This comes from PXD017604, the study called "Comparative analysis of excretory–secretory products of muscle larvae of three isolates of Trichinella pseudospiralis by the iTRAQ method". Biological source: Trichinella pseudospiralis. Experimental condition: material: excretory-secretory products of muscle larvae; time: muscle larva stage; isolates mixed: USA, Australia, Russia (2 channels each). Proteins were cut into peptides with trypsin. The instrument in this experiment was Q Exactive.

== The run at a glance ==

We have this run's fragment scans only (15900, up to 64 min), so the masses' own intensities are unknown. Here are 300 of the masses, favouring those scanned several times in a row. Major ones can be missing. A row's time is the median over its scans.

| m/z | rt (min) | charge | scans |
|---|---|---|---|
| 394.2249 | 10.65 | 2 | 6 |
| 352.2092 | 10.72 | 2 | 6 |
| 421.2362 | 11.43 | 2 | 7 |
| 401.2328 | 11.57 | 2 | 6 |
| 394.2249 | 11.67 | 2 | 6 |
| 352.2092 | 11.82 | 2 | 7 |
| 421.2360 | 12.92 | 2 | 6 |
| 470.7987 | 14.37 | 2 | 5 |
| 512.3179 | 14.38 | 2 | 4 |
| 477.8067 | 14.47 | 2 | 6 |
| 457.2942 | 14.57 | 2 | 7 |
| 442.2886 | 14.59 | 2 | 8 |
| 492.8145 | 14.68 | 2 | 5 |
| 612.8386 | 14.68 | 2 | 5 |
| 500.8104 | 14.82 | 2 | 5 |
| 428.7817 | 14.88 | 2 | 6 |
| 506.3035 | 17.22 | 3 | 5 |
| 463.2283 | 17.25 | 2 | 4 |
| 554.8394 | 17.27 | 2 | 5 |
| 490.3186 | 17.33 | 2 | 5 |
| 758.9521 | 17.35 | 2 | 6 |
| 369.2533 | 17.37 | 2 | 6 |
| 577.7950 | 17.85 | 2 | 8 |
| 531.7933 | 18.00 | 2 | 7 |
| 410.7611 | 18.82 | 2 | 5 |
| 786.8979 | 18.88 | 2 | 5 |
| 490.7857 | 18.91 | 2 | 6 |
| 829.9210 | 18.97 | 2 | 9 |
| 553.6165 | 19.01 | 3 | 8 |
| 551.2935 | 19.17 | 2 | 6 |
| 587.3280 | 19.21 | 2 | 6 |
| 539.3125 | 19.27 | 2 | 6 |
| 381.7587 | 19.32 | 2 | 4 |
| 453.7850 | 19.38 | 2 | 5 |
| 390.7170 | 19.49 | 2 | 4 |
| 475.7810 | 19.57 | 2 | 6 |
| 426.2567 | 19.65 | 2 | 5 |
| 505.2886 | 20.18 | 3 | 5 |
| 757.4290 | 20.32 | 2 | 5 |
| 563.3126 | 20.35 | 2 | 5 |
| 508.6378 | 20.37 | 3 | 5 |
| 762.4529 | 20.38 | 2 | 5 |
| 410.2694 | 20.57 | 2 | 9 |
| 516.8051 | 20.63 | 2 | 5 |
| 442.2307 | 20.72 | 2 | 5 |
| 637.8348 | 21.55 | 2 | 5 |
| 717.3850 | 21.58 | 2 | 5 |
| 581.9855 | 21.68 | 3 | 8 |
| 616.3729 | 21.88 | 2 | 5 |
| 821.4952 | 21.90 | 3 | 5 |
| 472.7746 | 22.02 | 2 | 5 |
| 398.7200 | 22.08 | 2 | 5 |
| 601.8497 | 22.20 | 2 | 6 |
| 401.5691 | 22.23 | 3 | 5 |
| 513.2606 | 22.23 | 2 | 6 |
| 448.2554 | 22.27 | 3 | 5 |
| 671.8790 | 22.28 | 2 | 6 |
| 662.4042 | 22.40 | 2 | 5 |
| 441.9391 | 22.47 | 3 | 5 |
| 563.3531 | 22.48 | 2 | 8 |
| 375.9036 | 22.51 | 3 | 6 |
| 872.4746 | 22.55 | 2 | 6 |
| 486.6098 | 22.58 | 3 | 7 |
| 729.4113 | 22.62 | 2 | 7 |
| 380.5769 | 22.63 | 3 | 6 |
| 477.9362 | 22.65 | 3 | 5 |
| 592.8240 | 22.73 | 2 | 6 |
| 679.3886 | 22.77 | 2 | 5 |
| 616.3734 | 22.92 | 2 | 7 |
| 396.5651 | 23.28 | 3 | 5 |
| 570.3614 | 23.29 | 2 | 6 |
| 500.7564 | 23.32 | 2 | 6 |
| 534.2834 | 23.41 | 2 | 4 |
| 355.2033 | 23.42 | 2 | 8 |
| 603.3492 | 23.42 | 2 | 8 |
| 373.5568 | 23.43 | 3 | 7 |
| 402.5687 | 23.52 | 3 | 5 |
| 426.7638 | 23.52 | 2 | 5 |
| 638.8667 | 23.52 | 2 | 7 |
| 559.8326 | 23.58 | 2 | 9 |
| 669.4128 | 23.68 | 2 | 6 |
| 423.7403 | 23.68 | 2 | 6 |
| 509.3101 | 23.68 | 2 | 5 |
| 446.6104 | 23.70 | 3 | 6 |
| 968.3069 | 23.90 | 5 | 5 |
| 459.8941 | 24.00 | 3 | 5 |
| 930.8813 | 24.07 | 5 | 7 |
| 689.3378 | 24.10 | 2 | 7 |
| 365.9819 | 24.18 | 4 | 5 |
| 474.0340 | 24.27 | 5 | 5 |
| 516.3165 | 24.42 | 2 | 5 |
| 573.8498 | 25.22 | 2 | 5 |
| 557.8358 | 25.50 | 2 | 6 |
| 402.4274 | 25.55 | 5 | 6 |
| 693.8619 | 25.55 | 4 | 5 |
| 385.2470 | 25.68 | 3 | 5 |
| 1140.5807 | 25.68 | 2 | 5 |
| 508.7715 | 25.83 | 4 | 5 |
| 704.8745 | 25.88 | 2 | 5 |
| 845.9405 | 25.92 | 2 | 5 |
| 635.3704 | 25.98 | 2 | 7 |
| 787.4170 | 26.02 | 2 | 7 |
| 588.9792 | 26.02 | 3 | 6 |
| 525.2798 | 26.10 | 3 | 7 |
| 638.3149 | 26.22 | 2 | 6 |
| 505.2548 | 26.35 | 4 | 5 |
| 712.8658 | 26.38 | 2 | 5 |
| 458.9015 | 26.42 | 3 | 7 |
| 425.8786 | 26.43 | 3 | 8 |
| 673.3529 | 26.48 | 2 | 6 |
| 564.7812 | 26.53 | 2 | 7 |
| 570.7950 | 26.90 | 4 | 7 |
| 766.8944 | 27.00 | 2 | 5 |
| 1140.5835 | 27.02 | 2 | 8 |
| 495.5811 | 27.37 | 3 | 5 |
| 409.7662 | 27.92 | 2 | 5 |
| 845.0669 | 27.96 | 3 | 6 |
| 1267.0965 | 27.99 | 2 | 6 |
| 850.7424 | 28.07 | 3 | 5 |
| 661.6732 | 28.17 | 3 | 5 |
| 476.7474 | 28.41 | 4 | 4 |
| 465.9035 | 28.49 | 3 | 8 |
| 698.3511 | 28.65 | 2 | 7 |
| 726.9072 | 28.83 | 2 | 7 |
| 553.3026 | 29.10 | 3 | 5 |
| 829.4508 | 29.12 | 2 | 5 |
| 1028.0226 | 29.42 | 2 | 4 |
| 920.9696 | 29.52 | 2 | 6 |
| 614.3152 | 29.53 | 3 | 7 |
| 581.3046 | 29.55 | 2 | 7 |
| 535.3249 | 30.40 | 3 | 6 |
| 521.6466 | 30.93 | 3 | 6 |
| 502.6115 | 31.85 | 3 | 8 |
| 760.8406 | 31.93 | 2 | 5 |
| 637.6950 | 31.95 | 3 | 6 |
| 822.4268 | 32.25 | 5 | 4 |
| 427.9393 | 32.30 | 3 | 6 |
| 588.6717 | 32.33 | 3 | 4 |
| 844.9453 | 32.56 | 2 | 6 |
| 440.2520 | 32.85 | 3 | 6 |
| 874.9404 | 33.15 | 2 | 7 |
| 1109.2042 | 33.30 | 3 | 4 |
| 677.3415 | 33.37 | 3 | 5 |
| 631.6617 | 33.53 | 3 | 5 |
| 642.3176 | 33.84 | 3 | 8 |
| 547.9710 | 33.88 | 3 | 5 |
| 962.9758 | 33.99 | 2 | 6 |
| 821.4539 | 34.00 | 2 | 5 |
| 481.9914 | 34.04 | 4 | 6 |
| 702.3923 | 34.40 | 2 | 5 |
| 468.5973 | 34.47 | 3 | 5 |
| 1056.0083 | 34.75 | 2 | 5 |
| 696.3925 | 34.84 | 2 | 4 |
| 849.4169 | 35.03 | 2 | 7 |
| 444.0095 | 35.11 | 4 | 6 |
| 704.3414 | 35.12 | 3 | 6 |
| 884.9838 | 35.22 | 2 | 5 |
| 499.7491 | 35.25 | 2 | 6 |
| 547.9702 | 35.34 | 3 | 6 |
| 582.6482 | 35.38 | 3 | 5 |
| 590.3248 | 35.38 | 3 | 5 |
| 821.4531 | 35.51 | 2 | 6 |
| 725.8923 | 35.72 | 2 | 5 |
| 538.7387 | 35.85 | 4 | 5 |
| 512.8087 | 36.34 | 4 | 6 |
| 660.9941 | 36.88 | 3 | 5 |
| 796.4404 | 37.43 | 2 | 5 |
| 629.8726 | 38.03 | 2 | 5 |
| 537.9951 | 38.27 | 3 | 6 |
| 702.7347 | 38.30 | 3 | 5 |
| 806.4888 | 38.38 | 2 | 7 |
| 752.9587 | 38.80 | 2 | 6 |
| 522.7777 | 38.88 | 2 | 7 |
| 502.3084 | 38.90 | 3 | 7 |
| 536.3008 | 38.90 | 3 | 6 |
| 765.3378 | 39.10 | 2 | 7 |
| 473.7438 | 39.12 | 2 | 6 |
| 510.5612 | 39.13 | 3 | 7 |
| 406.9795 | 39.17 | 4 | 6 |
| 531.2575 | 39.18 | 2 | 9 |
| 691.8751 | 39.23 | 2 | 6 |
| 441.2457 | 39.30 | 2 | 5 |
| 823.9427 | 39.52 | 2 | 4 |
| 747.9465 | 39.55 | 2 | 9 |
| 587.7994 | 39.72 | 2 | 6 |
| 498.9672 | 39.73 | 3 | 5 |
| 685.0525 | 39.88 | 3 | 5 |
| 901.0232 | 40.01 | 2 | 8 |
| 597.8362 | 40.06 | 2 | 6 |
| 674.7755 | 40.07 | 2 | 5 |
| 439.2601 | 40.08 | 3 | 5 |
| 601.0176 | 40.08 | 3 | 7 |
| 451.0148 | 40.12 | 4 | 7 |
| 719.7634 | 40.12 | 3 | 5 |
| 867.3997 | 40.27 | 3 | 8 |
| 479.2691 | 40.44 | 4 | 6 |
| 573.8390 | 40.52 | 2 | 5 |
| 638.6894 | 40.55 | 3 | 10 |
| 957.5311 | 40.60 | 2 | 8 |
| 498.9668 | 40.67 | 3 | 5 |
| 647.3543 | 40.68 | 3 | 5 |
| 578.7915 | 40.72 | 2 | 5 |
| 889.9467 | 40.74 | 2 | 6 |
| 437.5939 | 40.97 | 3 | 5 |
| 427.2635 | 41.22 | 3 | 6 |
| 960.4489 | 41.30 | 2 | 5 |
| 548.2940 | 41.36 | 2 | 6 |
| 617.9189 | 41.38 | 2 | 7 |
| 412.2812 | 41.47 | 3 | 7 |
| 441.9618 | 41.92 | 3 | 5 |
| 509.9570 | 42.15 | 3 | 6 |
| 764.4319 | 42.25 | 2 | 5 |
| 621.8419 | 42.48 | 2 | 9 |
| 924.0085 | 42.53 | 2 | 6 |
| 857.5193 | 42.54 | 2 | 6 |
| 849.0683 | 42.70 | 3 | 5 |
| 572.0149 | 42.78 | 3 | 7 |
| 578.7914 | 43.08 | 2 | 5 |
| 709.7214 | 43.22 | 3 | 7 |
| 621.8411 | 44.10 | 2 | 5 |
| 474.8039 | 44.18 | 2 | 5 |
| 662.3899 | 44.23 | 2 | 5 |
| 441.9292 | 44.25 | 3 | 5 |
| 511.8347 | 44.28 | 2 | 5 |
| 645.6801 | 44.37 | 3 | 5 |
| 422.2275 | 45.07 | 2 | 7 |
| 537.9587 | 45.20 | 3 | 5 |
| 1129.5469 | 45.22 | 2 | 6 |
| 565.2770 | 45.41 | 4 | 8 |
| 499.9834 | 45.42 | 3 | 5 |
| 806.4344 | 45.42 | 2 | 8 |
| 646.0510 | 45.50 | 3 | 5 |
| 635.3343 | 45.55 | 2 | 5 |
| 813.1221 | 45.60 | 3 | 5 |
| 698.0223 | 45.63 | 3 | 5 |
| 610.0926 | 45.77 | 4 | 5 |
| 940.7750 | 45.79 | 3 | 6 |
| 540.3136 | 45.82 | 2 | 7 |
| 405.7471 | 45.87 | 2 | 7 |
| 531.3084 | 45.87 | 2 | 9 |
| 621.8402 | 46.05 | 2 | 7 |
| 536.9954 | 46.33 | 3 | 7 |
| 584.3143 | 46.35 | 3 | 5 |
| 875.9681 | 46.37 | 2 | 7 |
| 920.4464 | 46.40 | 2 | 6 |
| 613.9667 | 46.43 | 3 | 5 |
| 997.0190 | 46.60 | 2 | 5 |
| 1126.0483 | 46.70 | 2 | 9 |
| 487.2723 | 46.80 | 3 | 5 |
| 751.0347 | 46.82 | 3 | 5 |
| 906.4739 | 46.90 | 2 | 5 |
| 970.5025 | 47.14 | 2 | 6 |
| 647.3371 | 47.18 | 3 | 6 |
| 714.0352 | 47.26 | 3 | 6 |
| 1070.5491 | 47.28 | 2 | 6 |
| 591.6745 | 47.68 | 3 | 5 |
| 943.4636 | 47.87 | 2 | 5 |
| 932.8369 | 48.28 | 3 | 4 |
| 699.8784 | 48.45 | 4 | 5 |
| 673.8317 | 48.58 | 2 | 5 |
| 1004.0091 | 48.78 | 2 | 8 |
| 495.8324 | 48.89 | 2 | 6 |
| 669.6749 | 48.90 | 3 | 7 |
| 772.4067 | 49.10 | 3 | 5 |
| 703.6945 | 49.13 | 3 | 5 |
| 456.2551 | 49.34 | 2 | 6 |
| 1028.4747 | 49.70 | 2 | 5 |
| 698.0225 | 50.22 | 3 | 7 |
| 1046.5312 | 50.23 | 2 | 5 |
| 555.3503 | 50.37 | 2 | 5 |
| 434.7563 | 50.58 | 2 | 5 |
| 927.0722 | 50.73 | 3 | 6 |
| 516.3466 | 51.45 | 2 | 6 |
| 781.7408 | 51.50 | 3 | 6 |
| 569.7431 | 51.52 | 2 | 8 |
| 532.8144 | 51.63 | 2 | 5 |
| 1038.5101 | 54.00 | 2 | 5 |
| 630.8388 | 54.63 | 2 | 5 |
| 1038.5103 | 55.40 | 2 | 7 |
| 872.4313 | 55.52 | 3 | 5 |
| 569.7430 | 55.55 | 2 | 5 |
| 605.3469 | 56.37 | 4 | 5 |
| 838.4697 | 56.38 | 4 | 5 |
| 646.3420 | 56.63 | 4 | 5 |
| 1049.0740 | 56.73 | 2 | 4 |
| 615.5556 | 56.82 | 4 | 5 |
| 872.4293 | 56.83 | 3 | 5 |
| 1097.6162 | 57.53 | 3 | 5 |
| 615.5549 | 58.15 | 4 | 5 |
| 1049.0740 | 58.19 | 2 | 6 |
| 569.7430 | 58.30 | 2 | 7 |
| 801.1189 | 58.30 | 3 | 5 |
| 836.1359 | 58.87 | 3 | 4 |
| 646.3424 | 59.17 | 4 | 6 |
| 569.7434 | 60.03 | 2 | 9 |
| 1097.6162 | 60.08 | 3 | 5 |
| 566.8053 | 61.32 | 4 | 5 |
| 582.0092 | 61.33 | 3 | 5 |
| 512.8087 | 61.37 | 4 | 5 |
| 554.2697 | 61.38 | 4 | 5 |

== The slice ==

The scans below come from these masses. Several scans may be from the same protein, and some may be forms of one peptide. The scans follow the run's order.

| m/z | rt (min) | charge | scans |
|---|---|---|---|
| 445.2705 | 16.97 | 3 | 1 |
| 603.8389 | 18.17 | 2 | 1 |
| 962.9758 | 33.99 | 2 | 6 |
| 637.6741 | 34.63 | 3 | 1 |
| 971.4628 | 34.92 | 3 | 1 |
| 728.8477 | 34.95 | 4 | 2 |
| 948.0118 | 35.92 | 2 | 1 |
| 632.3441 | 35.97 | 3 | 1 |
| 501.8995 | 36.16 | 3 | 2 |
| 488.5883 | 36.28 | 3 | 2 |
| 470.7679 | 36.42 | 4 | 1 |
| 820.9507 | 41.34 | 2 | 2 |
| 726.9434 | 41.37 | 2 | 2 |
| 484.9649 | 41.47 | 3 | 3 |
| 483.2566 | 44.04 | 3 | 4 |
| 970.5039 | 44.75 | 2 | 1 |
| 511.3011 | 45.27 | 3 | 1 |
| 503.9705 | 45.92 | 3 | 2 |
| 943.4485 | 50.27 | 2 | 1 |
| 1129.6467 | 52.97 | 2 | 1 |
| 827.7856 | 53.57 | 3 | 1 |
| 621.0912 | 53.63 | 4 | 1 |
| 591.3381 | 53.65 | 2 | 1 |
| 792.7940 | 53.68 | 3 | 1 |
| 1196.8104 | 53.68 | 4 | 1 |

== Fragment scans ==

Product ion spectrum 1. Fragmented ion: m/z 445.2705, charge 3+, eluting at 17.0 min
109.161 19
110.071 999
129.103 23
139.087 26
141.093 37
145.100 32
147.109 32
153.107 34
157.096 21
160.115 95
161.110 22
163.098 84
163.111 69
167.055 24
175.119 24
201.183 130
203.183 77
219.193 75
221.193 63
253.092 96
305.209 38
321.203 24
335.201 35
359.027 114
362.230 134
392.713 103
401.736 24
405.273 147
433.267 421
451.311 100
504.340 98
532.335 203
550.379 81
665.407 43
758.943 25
Plausible peptides:
1) [iTRAQ8plex]-GAVHDVK[iTRAQ8plex] (confidence 99%)
Ions assigned: immonium H = 110.071; internal-HD = 253.092; intact tag = 305.209; b4²⁺ = 335.201; b1 = 362.230; b5²⁺ = 392.713; y4²⁺ = 401.736; a2 = 405.273; b2 = 433.267; y1 = 451.311; a3 = 504.340; b3 = 532.335; y2 = 550.379; y3 = 665.407

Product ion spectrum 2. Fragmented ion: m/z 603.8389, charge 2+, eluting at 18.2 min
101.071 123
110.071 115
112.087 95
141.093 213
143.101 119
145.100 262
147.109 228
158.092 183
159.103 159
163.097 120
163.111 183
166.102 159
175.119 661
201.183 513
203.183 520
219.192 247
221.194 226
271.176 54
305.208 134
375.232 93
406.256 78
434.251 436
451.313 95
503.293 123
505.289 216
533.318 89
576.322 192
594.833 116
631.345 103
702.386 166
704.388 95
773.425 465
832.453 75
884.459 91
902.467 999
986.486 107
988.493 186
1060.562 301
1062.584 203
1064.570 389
Plausible peptides:
1) [iTRAQ8plex]-EAAQQSLR (confidence 99%)
Ions assigned: immonium Q = 101.071; immonium R-NH3 = 112.087; y1-NH3 = 158.092; y1 = 175.119; y2-NH3 = 271.176; intact tag = 305.208; y3 = 375.232; a1 = 406.256; b1 = 434.251; y4 = 503.293; b2 = 505.289; b3 = 576.322; p-H2O²⁺ = 594.833; y5 = 631.345; y6 = 702.386; b4 = 704.388; y7 = 773.425; b5 = 832.453; b6-NH3 = 902.467

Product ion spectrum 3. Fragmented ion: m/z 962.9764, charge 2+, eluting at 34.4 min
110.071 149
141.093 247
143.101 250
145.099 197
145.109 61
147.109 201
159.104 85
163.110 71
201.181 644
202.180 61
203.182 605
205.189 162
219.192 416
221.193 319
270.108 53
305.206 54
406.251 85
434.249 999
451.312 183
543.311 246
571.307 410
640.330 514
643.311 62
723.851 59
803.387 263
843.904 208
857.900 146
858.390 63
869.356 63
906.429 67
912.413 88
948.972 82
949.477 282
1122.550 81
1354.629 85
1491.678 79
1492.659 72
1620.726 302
Plausible peptides: unassigned

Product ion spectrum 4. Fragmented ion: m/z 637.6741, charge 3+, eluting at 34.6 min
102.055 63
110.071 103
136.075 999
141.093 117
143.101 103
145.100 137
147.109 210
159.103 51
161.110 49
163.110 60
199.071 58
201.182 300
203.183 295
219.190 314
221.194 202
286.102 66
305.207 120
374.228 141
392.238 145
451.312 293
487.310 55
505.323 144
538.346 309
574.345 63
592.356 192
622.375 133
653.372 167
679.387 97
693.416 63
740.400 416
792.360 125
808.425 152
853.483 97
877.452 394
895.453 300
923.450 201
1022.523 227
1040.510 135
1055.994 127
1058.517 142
Plausible peptides:
1) [iTRAQ8plex]-SLSSESYISDSK[iTRAQ8plex] (confidence 99%)
Ions assigned: immonium E = 102.055; immonium Y = 136.075; intact tag = 305.207; b1 = 392.238; y1 = 451.312; b2-H2O = 487.310; b2 = 505.323; y2 = 538.346; b3-H2O = 574.345; b3 = 592.356; y3 = 653.372; b4 = 679.387; y4 = 740.400; b5 = 808.425; y5 = 853.483; b6-H2O = 877.452; b6 = 895.453; b7-H2O = 1040.510; b7 = 1058.517

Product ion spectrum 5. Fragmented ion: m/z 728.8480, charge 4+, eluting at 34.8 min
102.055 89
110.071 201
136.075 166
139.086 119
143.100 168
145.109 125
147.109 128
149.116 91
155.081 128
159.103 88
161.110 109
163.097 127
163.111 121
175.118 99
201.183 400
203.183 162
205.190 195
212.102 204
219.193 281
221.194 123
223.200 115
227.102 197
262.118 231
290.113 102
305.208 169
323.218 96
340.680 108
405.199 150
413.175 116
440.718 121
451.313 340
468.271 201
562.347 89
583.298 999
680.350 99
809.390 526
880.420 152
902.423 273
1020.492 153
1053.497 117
Plausible peptides:
1) [iTRAQ8plex]-YDPEAASAPGSGNPC[Methylthio]HEASAAQK[iTRAQ8plex] (confidence 90%)
Ions assigned: immonium E = 102.055; immonium H = 110.071; immonium Y = 136.075; internal-PG = 155.081; internal-NP = 212.102; internal-PE = 227.102; intact tag = 305.208; internal-PGSGN = 413.175; y1 = 451.313; b1 = 468.271; y2-NH3 = 562.347; b2 = 583.298; b3 = 680.350; b4 = 809.390; b5 = 880.420; y15²⁺ = 902.423; b7-H2O = 1020.492

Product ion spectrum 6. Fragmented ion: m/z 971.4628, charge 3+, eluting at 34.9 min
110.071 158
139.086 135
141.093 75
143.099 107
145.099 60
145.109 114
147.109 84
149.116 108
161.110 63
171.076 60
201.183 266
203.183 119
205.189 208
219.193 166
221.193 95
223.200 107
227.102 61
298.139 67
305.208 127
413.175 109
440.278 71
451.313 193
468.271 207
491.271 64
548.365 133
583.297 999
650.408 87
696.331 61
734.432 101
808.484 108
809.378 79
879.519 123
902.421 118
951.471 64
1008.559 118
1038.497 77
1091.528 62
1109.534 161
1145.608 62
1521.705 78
Same neutral mass as scan 5, in a different charge state and at about the same time. Shared peaks include scan 5's b1, b2, b4, y1 and y15²⁺.
Plausible peptides:
1) [iTRAQ8plex]-YDPEAASAPGSGNPC[Methylthio]HEASAAQK[iTRAQ8plex] (confidence 99%)
Ions assigned: immonium H = 110.071; internal-PE = 227.102; internal-PEA = 298.139; intact tag = 305.208; internal-PGSGN = 413.175; a1 = 440.278; y1 = 451.313; b1 = 468.271; b2 = 583.297; y3 = 650.408; y10²⁺ = 696.331; y5 = 808.484; b4 = 809.378; y6 = 879.519; y15²⁺ = 902.421; b6 = 951.471; y7 = 1008.559; b7 = 1038.497; b8-H2O = 1091.528; b8 = 1109.534; y8 = 1145.608; b13 = 1521.705

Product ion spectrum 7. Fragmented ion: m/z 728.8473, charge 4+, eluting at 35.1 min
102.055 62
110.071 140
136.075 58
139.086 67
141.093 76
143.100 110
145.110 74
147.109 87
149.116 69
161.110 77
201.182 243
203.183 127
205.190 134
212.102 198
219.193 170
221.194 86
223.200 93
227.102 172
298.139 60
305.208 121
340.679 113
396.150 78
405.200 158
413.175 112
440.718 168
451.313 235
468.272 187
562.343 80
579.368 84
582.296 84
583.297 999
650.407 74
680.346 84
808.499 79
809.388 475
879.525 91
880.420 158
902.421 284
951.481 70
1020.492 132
The same precursor as scan 5 and at about the same time. Recurring here: that scan's b1, b2, b3, b4, b5, y1 and y15²⁺.
Plausible peptides:
1) [iTRAQ8plex]-YDPEAASAPGSGNPC[Methylthio]HEASAAQK[iTRAQ8plex] (confidence 99%)
Ions assigned: immonium E = 102.055; immonium H = 110.071; immonium Y = 136.075; internal-NP = 212.102; internal-PE = 227.102; internal-PEA = 298.139; intact tag = 305.208; internal-PGSGN = 413.175; y1 = 451.313; b1 = 468.272; y2-NH3 = 562.343; y2 = 579.368; b2 = 583.297; y3 = 650.407; b3 = 680.346; b4 = 809.388; y6 = 879.525; b5 = 880.420; y15²⁺ = 902.421; b6 = 951.481; b7-H2O = 1020.492

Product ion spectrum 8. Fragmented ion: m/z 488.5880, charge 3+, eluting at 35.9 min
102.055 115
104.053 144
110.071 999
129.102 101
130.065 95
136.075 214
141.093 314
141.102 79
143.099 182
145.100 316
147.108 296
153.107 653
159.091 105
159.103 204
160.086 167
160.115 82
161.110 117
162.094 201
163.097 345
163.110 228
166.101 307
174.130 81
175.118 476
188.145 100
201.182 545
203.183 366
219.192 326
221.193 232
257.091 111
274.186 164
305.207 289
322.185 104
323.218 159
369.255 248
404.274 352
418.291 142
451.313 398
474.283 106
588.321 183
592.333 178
Plausible peptides:
1) [iTRAQ8plex]-VMGM[Oxidation]HNWIR (confidence 90%)
Ions assigned: immonium M = 104.053; immonium H = 110.071; immonium W = 159.091; y1 = 175.118; b1 = 404.274; y3 = 474.283; y4 = 588.321; b3 = 592.333

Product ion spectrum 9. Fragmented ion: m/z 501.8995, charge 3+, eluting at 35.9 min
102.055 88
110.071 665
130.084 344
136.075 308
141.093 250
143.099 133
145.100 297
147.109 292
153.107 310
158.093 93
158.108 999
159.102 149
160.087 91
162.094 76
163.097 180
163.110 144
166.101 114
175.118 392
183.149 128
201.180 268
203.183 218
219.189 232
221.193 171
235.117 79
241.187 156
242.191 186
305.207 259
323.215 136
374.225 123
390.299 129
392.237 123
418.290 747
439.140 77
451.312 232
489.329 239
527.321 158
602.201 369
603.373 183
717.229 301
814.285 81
Plausible peptides:
1) [iTRAQ8plex]-IANSPDYC[Methylthio]DR (confidence 99%)
Ions assigned: immonium Y = 136.075; y1-NH3 = 158.093; y1 = 175.118; a1 = 390.299; b1 = 418.290; y3 = 439.140; b2 = 489.329; y4 = 602.201; b3 = 603.373; y5 = 717.229; y6 = 814.285

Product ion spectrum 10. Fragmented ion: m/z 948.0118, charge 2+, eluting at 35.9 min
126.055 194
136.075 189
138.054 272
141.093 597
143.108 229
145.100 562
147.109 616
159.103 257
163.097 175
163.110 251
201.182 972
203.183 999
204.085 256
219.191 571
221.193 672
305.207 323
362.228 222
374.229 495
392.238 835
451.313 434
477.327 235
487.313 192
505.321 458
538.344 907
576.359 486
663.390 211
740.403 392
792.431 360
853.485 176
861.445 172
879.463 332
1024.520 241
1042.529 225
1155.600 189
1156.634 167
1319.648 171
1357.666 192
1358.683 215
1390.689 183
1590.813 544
Plausible peptides:
1) [iTRAQ8plex]-SLASESYISDSK[iTRAQ8plex] (confidence 99%)
Ions assigned: immonium Y = 136.075; intact tag = 305.207; b1 = 392.238; y1 = 451.313; a2 = 477.327; b2-H2O = 487.313; b2 = 505.321; y2 = 538.344; b3 = 576.359; b4 = 663.390; y4 = 740.403; b5 = 792.431; y5 = 853.485; b6-H2O = 861.445; b6 = 879.463; b7-H2O = 1024.520; b7 = 1042.529; b8 = 1155.600; y9 = 1319.648; b10 = 1357.666; y10 = 1390.689

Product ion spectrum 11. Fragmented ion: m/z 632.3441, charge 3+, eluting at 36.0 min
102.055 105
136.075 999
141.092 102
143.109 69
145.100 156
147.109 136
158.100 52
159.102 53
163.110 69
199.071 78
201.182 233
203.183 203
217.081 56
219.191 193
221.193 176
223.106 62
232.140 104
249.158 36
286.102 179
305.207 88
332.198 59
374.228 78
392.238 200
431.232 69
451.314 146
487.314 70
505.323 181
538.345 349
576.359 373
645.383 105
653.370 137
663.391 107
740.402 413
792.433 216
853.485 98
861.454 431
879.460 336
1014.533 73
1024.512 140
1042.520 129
The same neutral mass as scan 10, at another charge and at about the same time. Shared peaks include scan 10's b4, b5, b6, b7, y1, y2, y4 and y5.
Plausible peptides:
1) [iTRAQ8plex]-SLASESYISDSK[iTRAQ8plex] (confidence 99%)
Ions assigned: immonium E = 102.055; immonium Y = 136.075; internal-SE-H2O = 199.071; internal-SE = 217.081; intact tag = 305.207; b1 = 392.238; y1 = 451.314; b2-H2O = 487.314; b2 = 505.323; y2 = 538.345; b3 = 576.359; b4-H2O = 645.383; y3 = 653.370; b4 = 663.391; y4 = 740.402; b5 = 792.433; y5 = 853.485; b6-H2O = 861.454; b6 = 879.460; a7 = 1014.533; b7-H2O = 1024.512; b7 = 1042.520

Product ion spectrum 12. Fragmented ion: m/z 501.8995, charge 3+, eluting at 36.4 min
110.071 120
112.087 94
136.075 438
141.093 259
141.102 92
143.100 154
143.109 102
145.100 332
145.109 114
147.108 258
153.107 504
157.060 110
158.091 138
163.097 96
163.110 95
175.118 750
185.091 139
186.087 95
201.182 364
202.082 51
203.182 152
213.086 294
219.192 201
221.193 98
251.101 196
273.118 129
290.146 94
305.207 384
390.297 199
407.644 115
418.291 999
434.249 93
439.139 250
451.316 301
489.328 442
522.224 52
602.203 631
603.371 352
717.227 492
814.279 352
Same precursor as scan 9. The peaks in common include scan 9's b1, b2, b3, y1, y3, y4, y5 and y6.
Plausible peptides:
1) [iTRAQ8plex]-IANSPDYC[Methylthio]DR (confidence 99%)
Ions assigned: immonium R-NH3 = 112.087; immonium Y = 136.075; y1-NH3 = 158.091; y1 = 175.118; internal-SP = 185.091; internal-AN = 186.087; internal-NS = 202.082; internal-PD = 213.086; y2-NH3 = 273.118; y2 = 290.146; intact tag = 305.207; a1 = 390.297; y6²⁺ = 407.644; b1 = 418.291; y3 = 439.139; b2 = 489.328; y4 = 602.203; b3 = 603.371; y5 = 717.227; y6 = 814.279

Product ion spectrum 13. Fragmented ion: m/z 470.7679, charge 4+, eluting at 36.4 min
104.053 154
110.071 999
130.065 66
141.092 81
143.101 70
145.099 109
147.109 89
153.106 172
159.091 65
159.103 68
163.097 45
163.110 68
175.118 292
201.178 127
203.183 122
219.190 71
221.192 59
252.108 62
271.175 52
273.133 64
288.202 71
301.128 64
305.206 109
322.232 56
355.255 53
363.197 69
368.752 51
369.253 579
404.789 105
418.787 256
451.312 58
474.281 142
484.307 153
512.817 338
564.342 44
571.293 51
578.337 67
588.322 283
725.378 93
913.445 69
Against scan 8, this peptide measures about 416.30 Da heavier. Recurring here: that scan's y1, y3 and y4.
Plausible peptides:
1) [iTRAQ8plex]-K[iTRAQ8plex]VMGMHNWIR (confidence 99%)
Ions assigned: immonium M = 104.053; immonium H = 110.071; immonium W = 159.091; y1 = 175.118; internal-HN = 252.108; y2-NH3 = 271.175; internal-NW-CO = 273.133; y2 = 288.202; internal-NW = 301.128; y5²⁺ = 363.197; b1²⁺ = 369.253; b2²⁺ = 418.787; y3 = 474.281; b3²⁺ = 484.307; b4²⁺ = 512.817; y4-NH3 = 571.293; b5²⁺ = 578.337; y4 = 588.322; y5 = 725.378; y7 = 913.445

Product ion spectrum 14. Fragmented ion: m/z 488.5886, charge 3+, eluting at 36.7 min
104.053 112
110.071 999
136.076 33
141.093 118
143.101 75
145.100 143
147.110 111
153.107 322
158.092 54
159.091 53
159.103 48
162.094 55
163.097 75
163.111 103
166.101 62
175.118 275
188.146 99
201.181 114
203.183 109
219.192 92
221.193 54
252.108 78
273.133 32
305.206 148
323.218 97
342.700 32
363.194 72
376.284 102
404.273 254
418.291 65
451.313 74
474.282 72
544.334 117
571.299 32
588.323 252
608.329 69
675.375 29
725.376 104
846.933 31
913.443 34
Same precursor as scan 8. A modification may sit on another residue here, which would move the fragments between the two sites. Shared peaks include that scan's b1, y1, y3 and y4.
Plausible peptides:
1) [iTRAQ8plex]-VM[Oxidation]GMHNWIR (confidence 98%)
Ions assigned: immonium M = 104.053; immonium H = 110.071; y1-NH3 = 158.092; immonium W = 159.091; y1 = 175.118; internal-HN = 252.108; y5²⁺ = 363.194; a1 = 376.284; b1 = 404.273; y3 = 474.282; b3-CH4SO = 544.334; y4-NH3 = 571.299; y4 = 588.323; b3 = 608.329; b4-CH4SO = 675.375; y5 = 725.376; y7 = 913.443

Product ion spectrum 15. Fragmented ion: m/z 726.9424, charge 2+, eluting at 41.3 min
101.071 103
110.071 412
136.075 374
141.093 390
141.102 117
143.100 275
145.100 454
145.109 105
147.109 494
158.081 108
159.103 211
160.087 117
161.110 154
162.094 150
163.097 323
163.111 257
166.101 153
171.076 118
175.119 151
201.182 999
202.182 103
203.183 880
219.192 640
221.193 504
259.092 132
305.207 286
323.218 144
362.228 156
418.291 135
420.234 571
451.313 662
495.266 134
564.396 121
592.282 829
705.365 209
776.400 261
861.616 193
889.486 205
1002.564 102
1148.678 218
Plausible peptides:
1) [iTRAQ8plex]-DGN[Deamidated]IALIK[iTRAQ8plex] (confidence 98%)
Ions assigned: intact tag = 305.207; b1 = 420.234; y1 = 451.313; y2 = 564.396; b3 = 592.282; b4 = 705.365; b5 = 776.400; b6 = 889.486; b7 = 1002.564

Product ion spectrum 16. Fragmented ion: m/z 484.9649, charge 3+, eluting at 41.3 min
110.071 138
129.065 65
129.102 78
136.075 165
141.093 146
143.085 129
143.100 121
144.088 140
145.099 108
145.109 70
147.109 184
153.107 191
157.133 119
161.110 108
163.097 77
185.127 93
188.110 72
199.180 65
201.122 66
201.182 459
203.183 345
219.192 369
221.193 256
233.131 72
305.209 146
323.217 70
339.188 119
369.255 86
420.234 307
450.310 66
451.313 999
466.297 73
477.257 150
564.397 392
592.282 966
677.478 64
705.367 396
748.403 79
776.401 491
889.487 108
Same neutral mass as scan 15, in a different charge state and at about the same time. The peaks in common include that scan's b1, b3, b4, b5, b6, y1 and y2.
Plausible peptides:
1) [iTRAQ8plex]-DGN[Deamidated]IALIK[iTRAQ8plex] (confidence 99%)
Ions assigned: internal-IA-CO = 157.133; internal-IA = 185.127; intact tag = 305.209; b1 = 420.234; y1 = 451.313; b2 = 477.257; y2 = 564.397; b3 = 592.282; y3 = 677.478; b4 = 705.367; a5 = 748.403; b5 = 776.401; b6 = 889.487

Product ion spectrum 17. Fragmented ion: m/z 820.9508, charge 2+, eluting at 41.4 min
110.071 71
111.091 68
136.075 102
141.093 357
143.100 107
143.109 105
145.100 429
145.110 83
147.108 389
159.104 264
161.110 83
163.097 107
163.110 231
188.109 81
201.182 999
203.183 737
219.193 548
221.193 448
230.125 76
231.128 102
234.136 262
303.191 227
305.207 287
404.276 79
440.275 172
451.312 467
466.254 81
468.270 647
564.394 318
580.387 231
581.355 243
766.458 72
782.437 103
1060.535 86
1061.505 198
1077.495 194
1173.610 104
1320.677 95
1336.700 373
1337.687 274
Plausible peptides:
1) [iTRAQ8plex]-YLAEC[Methylthio]FLK[iTRAQ8plex] (confidence 40%)
Ions assigned: immonium Y = 136.075; intact tag = 305.207; a1 = 440.275; y1 = 451.312; b1 = 468.270; y2 = 564.394; b2 = 581.355; y6 = 1060.535; b6 = 1077.495; y7 = 1173.610

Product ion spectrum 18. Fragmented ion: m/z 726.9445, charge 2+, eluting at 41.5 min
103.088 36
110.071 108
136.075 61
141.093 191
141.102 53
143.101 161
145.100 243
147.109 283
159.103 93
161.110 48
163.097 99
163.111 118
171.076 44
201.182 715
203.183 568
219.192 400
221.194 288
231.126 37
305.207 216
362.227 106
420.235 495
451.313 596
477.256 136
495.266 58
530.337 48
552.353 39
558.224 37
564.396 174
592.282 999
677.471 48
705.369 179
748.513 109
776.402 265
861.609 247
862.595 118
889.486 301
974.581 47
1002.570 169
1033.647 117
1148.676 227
Same neutral mass as scan 16, at another charge and at about the same time. Shared peaks include scan 16's b1, b2, b3, b4, b5, b6, y1 and y2.
Plausible peptides:
1) [iTRAQ8plex]-DGN[Deamidated]IALIK[iTRAQ8plex] (confidence 99%)
Ions assigned: b1 = 420.235; y1 = 451.313; b2 = 477.256; y2 = 564.396; b3 = 592.282; b4 = 705.369; y4 = 748.513; b5 = 776.402; y5 = 861.609; b6 = 889.486; b7 = 1002.570; y7 = 1033.647

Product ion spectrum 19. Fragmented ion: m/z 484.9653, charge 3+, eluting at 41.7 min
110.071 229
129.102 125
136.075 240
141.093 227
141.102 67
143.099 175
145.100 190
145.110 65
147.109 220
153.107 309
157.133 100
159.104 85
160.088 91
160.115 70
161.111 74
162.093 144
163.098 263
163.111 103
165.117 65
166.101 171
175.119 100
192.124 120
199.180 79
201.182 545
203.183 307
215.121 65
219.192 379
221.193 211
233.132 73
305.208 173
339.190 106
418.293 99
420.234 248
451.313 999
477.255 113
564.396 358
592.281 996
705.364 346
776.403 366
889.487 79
The same neutral mass as scan 18, at another charge and at about the same time. The peaks in common include that scan's b1, b2, b3, b4, b5, b6, y1 and y2.
Plausible peptides:
1) [iTRAQ8plex]-DGN[Deamidated]IALIK[iTRAQ8plex] (confidence 99%)
Ions assigned: intact tag = 305.208; b1 = 420.234; y1 = 451.313; b2 = 477.255; y2 = 564.396; b3 = 592.281; b4 = 705.364; b5 = 776.403; b6 = 889.487

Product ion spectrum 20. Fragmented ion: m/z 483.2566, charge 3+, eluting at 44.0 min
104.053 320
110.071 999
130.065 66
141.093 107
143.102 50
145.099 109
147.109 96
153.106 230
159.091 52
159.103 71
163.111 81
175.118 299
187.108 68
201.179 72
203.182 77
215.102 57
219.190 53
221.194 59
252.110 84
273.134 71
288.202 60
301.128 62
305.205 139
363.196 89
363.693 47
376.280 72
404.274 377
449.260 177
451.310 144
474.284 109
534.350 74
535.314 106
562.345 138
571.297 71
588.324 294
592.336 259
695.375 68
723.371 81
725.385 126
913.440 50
Relative to scan 8, this peptide measures about 15.99 Da lighter. Recurring here: scan 8's b1, b3, y1, y3 and y4.
Plausible peptides:
1) [iTRAQ8plex]-VMGMHNWIR (confidence 99%)
Ions assigned: immonium M = 104.053; immonium H = 110.071; immonium W = 159.091; y1 = 175.118; internal-HN = 252.110; internal-NW-CO = 273.134; y2 = 288.202; internal-NW = 301.128; y5²⁺ = 363.196; a1 = 376.280; b1 = 404.274; y3 = 474.284; b2 = 535.314; y4-NH3 = 571.297; y4 = 588.324; b3 = 592.336; b4 = 723.371; y5 = 725.385; y7 = 913.440

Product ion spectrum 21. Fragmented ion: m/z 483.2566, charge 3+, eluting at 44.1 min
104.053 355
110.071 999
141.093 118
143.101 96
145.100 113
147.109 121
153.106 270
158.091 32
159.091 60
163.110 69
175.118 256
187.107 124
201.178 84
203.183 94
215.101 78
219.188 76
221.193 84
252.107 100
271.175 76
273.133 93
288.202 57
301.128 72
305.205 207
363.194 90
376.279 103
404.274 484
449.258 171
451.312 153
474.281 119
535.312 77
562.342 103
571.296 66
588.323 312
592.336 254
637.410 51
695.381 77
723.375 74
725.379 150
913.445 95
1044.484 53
Same precursor as scan 20 and at about the same time. Recurring here: scan 20's b4, y1, y2, y3, y4, y5, y5²⁺ and y7.
Plausible peptides:
1) [iTRAQ8plex]-VMGMHNWIR (confidence 99%)
Ions assigned: immonium M = 104.053; immonium H = 110.071; y1-NH3 = 158.091; immonium W = 159.091; y1 = 175.118; internal-HN = 252.107; y2-NH3 = 271.175; internal-NW-CO = 273.133; y2 = 288.202; internal-NW = 301.128; y5²⁺ = 363.194; b1 = 404.274; y3 = 474.281; b2 = 535.312; y4-NH3 = 571.296; y4 = 588.323; b3 = 592.336; a4 = 695.381; b4 = 723.375; y5 = 725.379; y7 = 913.445; y8 = 1044.484

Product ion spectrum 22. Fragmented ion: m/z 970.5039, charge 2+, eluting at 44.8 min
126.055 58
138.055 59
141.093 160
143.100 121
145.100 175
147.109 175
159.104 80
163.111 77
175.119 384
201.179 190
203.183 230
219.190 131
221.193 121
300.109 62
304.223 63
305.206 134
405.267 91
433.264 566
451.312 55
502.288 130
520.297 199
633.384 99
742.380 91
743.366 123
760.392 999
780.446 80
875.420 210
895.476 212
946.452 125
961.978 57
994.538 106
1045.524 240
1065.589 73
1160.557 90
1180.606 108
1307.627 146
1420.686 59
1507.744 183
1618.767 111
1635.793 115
Plausible peptides: unassigned

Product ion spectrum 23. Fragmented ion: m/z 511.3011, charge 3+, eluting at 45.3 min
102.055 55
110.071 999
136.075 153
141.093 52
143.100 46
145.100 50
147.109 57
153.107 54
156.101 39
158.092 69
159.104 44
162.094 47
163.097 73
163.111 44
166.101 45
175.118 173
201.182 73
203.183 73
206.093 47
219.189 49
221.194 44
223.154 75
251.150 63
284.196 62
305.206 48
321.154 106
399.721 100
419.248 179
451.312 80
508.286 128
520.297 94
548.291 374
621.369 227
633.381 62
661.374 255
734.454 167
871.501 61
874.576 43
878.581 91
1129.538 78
Plausible peptides:
1) [iTRAQ8plex]-NELHLIGIYR (confidence 99%)
Ions assigned: immonium E = 102.055; immonium H = 110.071; immonium Y = 136.075; y1-NH3 = 158.092; y1 = 175.118; internal-LH-CO = 223.154; internal-LH = 251.150; internal-LIG = 284.196; y2-NH3 = 321.154; b4²⁺ = 399.721; b1 = 419.248; y4 = 508.286; a2 = 520.297; b2 = 548.291; y5 = 621.369; a3 = 633.381; b3 = 661.374; y6 = 734.454; y7 = 871.501

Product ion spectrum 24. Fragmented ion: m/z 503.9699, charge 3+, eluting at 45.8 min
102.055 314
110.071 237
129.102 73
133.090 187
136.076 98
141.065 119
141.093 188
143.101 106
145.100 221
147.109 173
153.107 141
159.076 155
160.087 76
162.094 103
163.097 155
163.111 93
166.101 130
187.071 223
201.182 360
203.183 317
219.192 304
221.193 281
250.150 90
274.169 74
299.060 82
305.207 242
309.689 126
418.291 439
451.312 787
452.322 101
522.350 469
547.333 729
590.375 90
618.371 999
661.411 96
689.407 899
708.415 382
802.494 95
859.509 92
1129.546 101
Plausible peptides: none found

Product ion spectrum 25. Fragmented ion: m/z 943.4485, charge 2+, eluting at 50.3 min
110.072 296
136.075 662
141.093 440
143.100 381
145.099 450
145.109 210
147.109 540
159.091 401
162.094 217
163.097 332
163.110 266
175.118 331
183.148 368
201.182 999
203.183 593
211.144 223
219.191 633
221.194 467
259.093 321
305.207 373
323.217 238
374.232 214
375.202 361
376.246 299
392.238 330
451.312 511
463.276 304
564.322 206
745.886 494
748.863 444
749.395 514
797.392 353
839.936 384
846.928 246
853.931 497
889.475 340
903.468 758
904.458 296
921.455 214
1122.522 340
Plausible peptides: unknown

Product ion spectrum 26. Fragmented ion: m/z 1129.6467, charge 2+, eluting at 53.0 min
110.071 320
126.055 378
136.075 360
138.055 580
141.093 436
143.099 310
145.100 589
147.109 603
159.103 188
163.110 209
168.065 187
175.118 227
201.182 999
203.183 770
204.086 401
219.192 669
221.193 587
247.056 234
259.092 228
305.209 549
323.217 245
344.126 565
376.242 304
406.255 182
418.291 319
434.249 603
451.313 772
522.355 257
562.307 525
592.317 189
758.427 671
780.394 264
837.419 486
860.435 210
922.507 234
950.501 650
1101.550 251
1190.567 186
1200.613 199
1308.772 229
Plausible peptides:
1) [iTRAQ8plex]-ESSTAGLPFTLSQLAK[iTRAQ8plex] (confidence 85%)
Ions assigned: intact tag = 305.209; a1 = 406.255; b1 = 434.249; y1 = 451.313; y2 = 522.355; b5 = 780.394; b6 = 837.419; a7 = 922.507; b7 = 950.501; y9 = 1308.772

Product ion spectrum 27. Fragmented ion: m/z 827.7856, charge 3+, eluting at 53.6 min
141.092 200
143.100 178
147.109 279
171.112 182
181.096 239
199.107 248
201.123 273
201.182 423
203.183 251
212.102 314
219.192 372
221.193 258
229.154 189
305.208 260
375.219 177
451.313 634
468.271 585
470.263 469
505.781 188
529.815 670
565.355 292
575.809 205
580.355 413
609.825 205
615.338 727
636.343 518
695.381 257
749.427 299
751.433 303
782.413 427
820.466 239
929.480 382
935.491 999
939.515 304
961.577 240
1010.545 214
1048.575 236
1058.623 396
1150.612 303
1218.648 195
Plausible peptides:
1) [iTRAQ8plex]-YFPNIAGTVATLFSDEK[iTRAQ8plex] (confidence 99%)
Ions assigned: intact tag = 305.208; y1 = 451.313; b1 = 468.271; y2 = 580.355; b2 = 615.338; y3 = 695.381; y4 = 782.413; y5 = 929.480; b5 = 939.515; b6 = 1010.545; b8-H2O = 1150.612

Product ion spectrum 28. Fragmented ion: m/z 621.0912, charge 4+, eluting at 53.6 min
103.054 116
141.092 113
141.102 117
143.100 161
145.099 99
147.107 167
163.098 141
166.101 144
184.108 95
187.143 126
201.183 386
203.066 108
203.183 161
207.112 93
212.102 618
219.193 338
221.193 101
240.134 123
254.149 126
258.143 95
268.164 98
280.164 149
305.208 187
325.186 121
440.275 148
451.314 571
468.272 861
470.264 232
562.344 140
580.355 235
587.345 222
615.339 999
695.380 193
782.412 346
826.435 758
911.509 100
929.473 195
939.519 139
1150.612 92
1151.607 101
Same neutral mass as scan 27, in a different charge state and at about the same time. The peaks in common include scan 27's b1, b2, b5, y1, y2, y3, y4 and y5.
Plausible peptides:
1) [iTRAQ8plex]-YFPNIAGTVATLFSDEK[iTRAQ8plex] (confidence 99%)
Ions assigned: internal-PN-CO = 184.108; internal-SD = 203.066; internal-PN = 212.102; internal-GTV-H2O = 240.134; internal-GTV = 258.143; intact tag = 305.208; internal-PNI = 325.186; a1 = 440.275; y1 = 451.314; b1 = 468.272; y2-H2O = 562.344; y2 = 580.355; a2 = 587.345; b2 = 615.339; y3 = 695.380; y4 = 782.412; b4 = 826.435; y5 = 929.473; b5 = 939.519; b8-H2O = 1150.612; b8-H2O+i = 1151.607

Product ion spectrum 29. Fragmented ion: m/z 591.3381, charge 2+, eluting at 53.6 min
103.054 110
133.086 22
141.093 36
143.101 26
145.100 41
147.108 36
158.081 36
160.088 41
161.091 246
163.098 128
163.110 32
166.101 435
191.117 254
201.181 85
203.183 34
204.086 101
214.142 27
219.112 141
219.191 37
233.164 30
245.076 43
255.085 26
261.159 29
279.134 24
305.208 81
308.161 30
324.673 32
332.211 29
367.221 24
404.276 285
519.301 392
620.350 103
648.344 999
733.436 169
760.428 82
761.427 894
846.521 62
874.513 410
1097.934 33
Plausible peptides:
1) [iTRAQ8plex]-VDELLFAA (confidence 99%)
Ions assigned: y2 = 161.091; internal-FA-CO = 191.117; internal-FA = 219.112; internal-LF-CO = 233.164; internal-DE = 245.076; internal-LF = 261.159; intact tag = 305.208; y3 = 308.161; b1 = 404.276; b2 = 519.301; a3 = 620.350; b3 = 648.344; a4 = 733.436; b4 = 761.427; a5 = 846.521; b5 = 874.513

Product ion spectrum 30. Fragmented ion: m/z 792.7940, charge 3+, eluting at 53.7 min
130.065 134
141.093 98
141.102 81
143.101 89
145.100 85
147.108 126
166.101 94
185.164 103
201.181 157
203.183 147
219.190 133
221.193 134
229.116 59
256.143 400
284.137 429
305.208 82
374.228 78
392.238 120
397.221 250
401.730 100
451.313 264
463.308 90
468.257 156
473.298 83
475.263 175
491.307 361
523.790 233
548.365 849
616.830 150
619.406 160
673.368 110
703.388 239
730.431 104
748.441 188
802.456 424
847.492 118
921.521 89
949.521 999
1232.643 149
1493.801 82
Plausible peptides:
1) [iTRAQ8plex]-SVPDVFPWLALVEAPK[iTRAQ8plex] (confidence 99%)
Ions assigned: internal-VE = 229.116; internal-PW-CO = 256.143; internal-PW = 284.137; intact tag = 305.208; b1 = 392.238; internal-PWL = 397.221; y1 = 451.313; a2 = 463.308; internal-PWLA = 468.257; b2-H2O = 473.298; b2 = 491.307; y2 = 548.365; y3 = 619.406; b4 = 703.388; y4-H2O = 730.431; y4 = 748.441; b5 = 802.456; a6 = 921.521; b6 = 949.521; b8 = 1232.643

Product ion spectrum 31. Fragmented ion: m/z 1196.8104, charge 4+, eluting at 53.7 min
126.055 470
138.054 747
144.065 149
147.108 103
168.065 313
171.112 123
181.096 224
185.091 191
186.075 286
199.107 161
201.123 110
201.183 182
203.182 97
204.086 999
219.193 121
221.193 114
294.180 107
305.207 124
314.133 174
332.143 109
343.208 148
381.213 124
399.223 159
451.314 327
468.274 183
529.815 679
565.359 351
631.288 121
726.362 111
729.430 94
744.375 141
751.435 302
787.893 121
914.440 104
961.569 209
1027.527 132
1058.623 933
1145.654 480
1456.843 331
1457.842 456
Plausible peptides: not identified

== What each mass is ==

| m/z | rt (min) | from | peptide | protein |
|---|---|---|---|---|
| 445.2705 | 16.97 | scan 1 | [iTRAQ8plex]-GAVHDVK[iTRAQ8plex] | DCD of Homo sapiens, a contaminant |
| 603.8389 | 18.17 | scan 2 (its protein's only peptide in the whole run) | [iTRAQ8plex]-EAAQQSLR | LAMB1 (rests on one peptide) |
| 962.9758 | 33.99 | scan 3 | unlabelled | - |
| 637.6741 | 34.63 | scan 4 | [iTRAQ8plex]-SLSSESYISDSK[iTRAQ8plex] | Tmprss15 |
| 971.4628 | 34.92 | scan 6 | [iTRAQ8plex]-YDPEAASAPGSGNPC[Methylthio]HEASAAQK[iTRAQ8plex] | DCD of Homo sapiens, a contaminant |
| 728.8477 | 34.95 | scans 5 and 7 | [iTRAQ8plex]-YDPEAASAPGSGNPC[Methylthio]HEASAAQK[iTRAQ8plex] | DCD of Homo sapiens, a contaminant |
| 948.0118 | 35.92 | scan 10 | [iTRAQ8plex]-SLASESYISDSK[iTRAQ8plex] | a variant or close relative of Tmprss15 |
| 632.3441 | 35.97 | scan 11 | [iTRAQ8plex]-SLASESYISDSK[iTRAQ8plex] | a variant or close relative of Tmprss15 |
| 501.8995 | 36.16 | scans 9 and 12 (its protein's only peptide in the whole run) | [iTRAQ8plex]-IANSPDYC[Methylthio]DR | Uncharacterized protein (A0A0V1G6F4) (rests on one peptide) |
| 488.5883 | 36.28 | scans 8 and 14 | [iTRAQ8plex]-VM[Oxidation]GMHNWIR | K02A11.3 |
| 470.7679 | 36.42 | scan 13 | [iTRAQ8plex]-K[iTRAQ8plex]VMGMHNWIR | K02A11.3 |
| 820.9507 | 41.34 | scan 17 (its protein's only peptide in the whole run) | [iTRAQ8plex]-YLAEC[Methylthio]FLK[iTRAQ8plex] (only a guess) | GET4, if the peptide is right (rests on one peptide) |
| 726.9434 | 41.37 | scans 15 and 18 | [iTRAQ8plex]-DGN[Deamidated]IALIK[iTRAQ8plex] | Uncharacterized protein (A0A0V1G470) |
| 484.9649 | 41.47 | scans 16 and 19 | [iTRAQ8plex]-DGN[Deamidated]IALIK[iTRAQ8plex] | Uncharacterized protein (A0A0V1G470) |
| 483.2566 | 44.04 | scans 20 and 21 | [iTRAQ8plex]-VMGMHNWIR | K02A11.3 |
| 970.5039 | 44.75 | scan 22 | unlabelled | - |
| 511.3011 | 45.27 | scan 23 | [iTRAQ8plex]-NELHLIGIYR | Prss48 |
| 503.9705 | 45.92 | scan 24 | unlabelled | - |
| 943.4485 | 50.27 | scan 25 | unlabelled | - |
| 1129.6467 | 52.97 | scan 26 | [iTRAQ8plex]-ESSTAGLPFTLSQLAK[iTRAQ8plex] | Uncharacterized protein (A0A0V1G470) |
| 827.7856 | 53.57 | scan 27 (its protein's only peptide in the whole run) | [iTRAQ8plex]-YFPNIAGTVATLFSDEK[iTRAQ8plex] | SUN1 (rests on one peptide) |
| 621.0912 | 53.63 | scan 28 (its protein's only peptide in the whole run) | [iTRAQ8plex]-YFPNIAGTVATLFSDEK[iTRAQ8plex] | SUN1 (rests on one peptide) |
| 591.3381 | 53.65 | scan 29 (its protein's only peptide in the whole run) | [iTRAQ8plex]-VDELLFAA | Uncharacterized protein (A0A0V0YG12) (rests on one peptide) |
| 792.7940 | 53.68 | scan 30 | [iTRAQ8plex]-SVPDVFPWLALVEAPK[iTRAQ8plex] | Uncharacterized protein (A0A0V1G470) |
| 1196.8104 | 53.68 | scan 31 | unlabelled | - |

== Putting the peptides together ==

- Scans 1, 5, 6 and 7: 2 peptides of Dermcidin (DCD, P81605, Homo sapiens), a common contaminant. These scans cover residues 20-42 and 97-103 of its 110 residues.
- Scans 4, 10 and 11: 2 peptides of Enteropeptidase (Tmprss15, A0A0V1FWX8) or of its close relatives.
- Scans 8, 13, 14, 20 and 21: 2 peptides of Poly(U)-specific endoribonuclease-like protein (K02A11.3, A0A0V1FY42). These scans cover residues 191-200 of its 302 residues.
- Scans 15, 16, 18, 19, 26 and 30: 3 peptides of Uncharacterized protein (T4D_13647, A0A0V1G470). These scans cover residues 19-34, 39-54 and 123-130 of its 258 residues.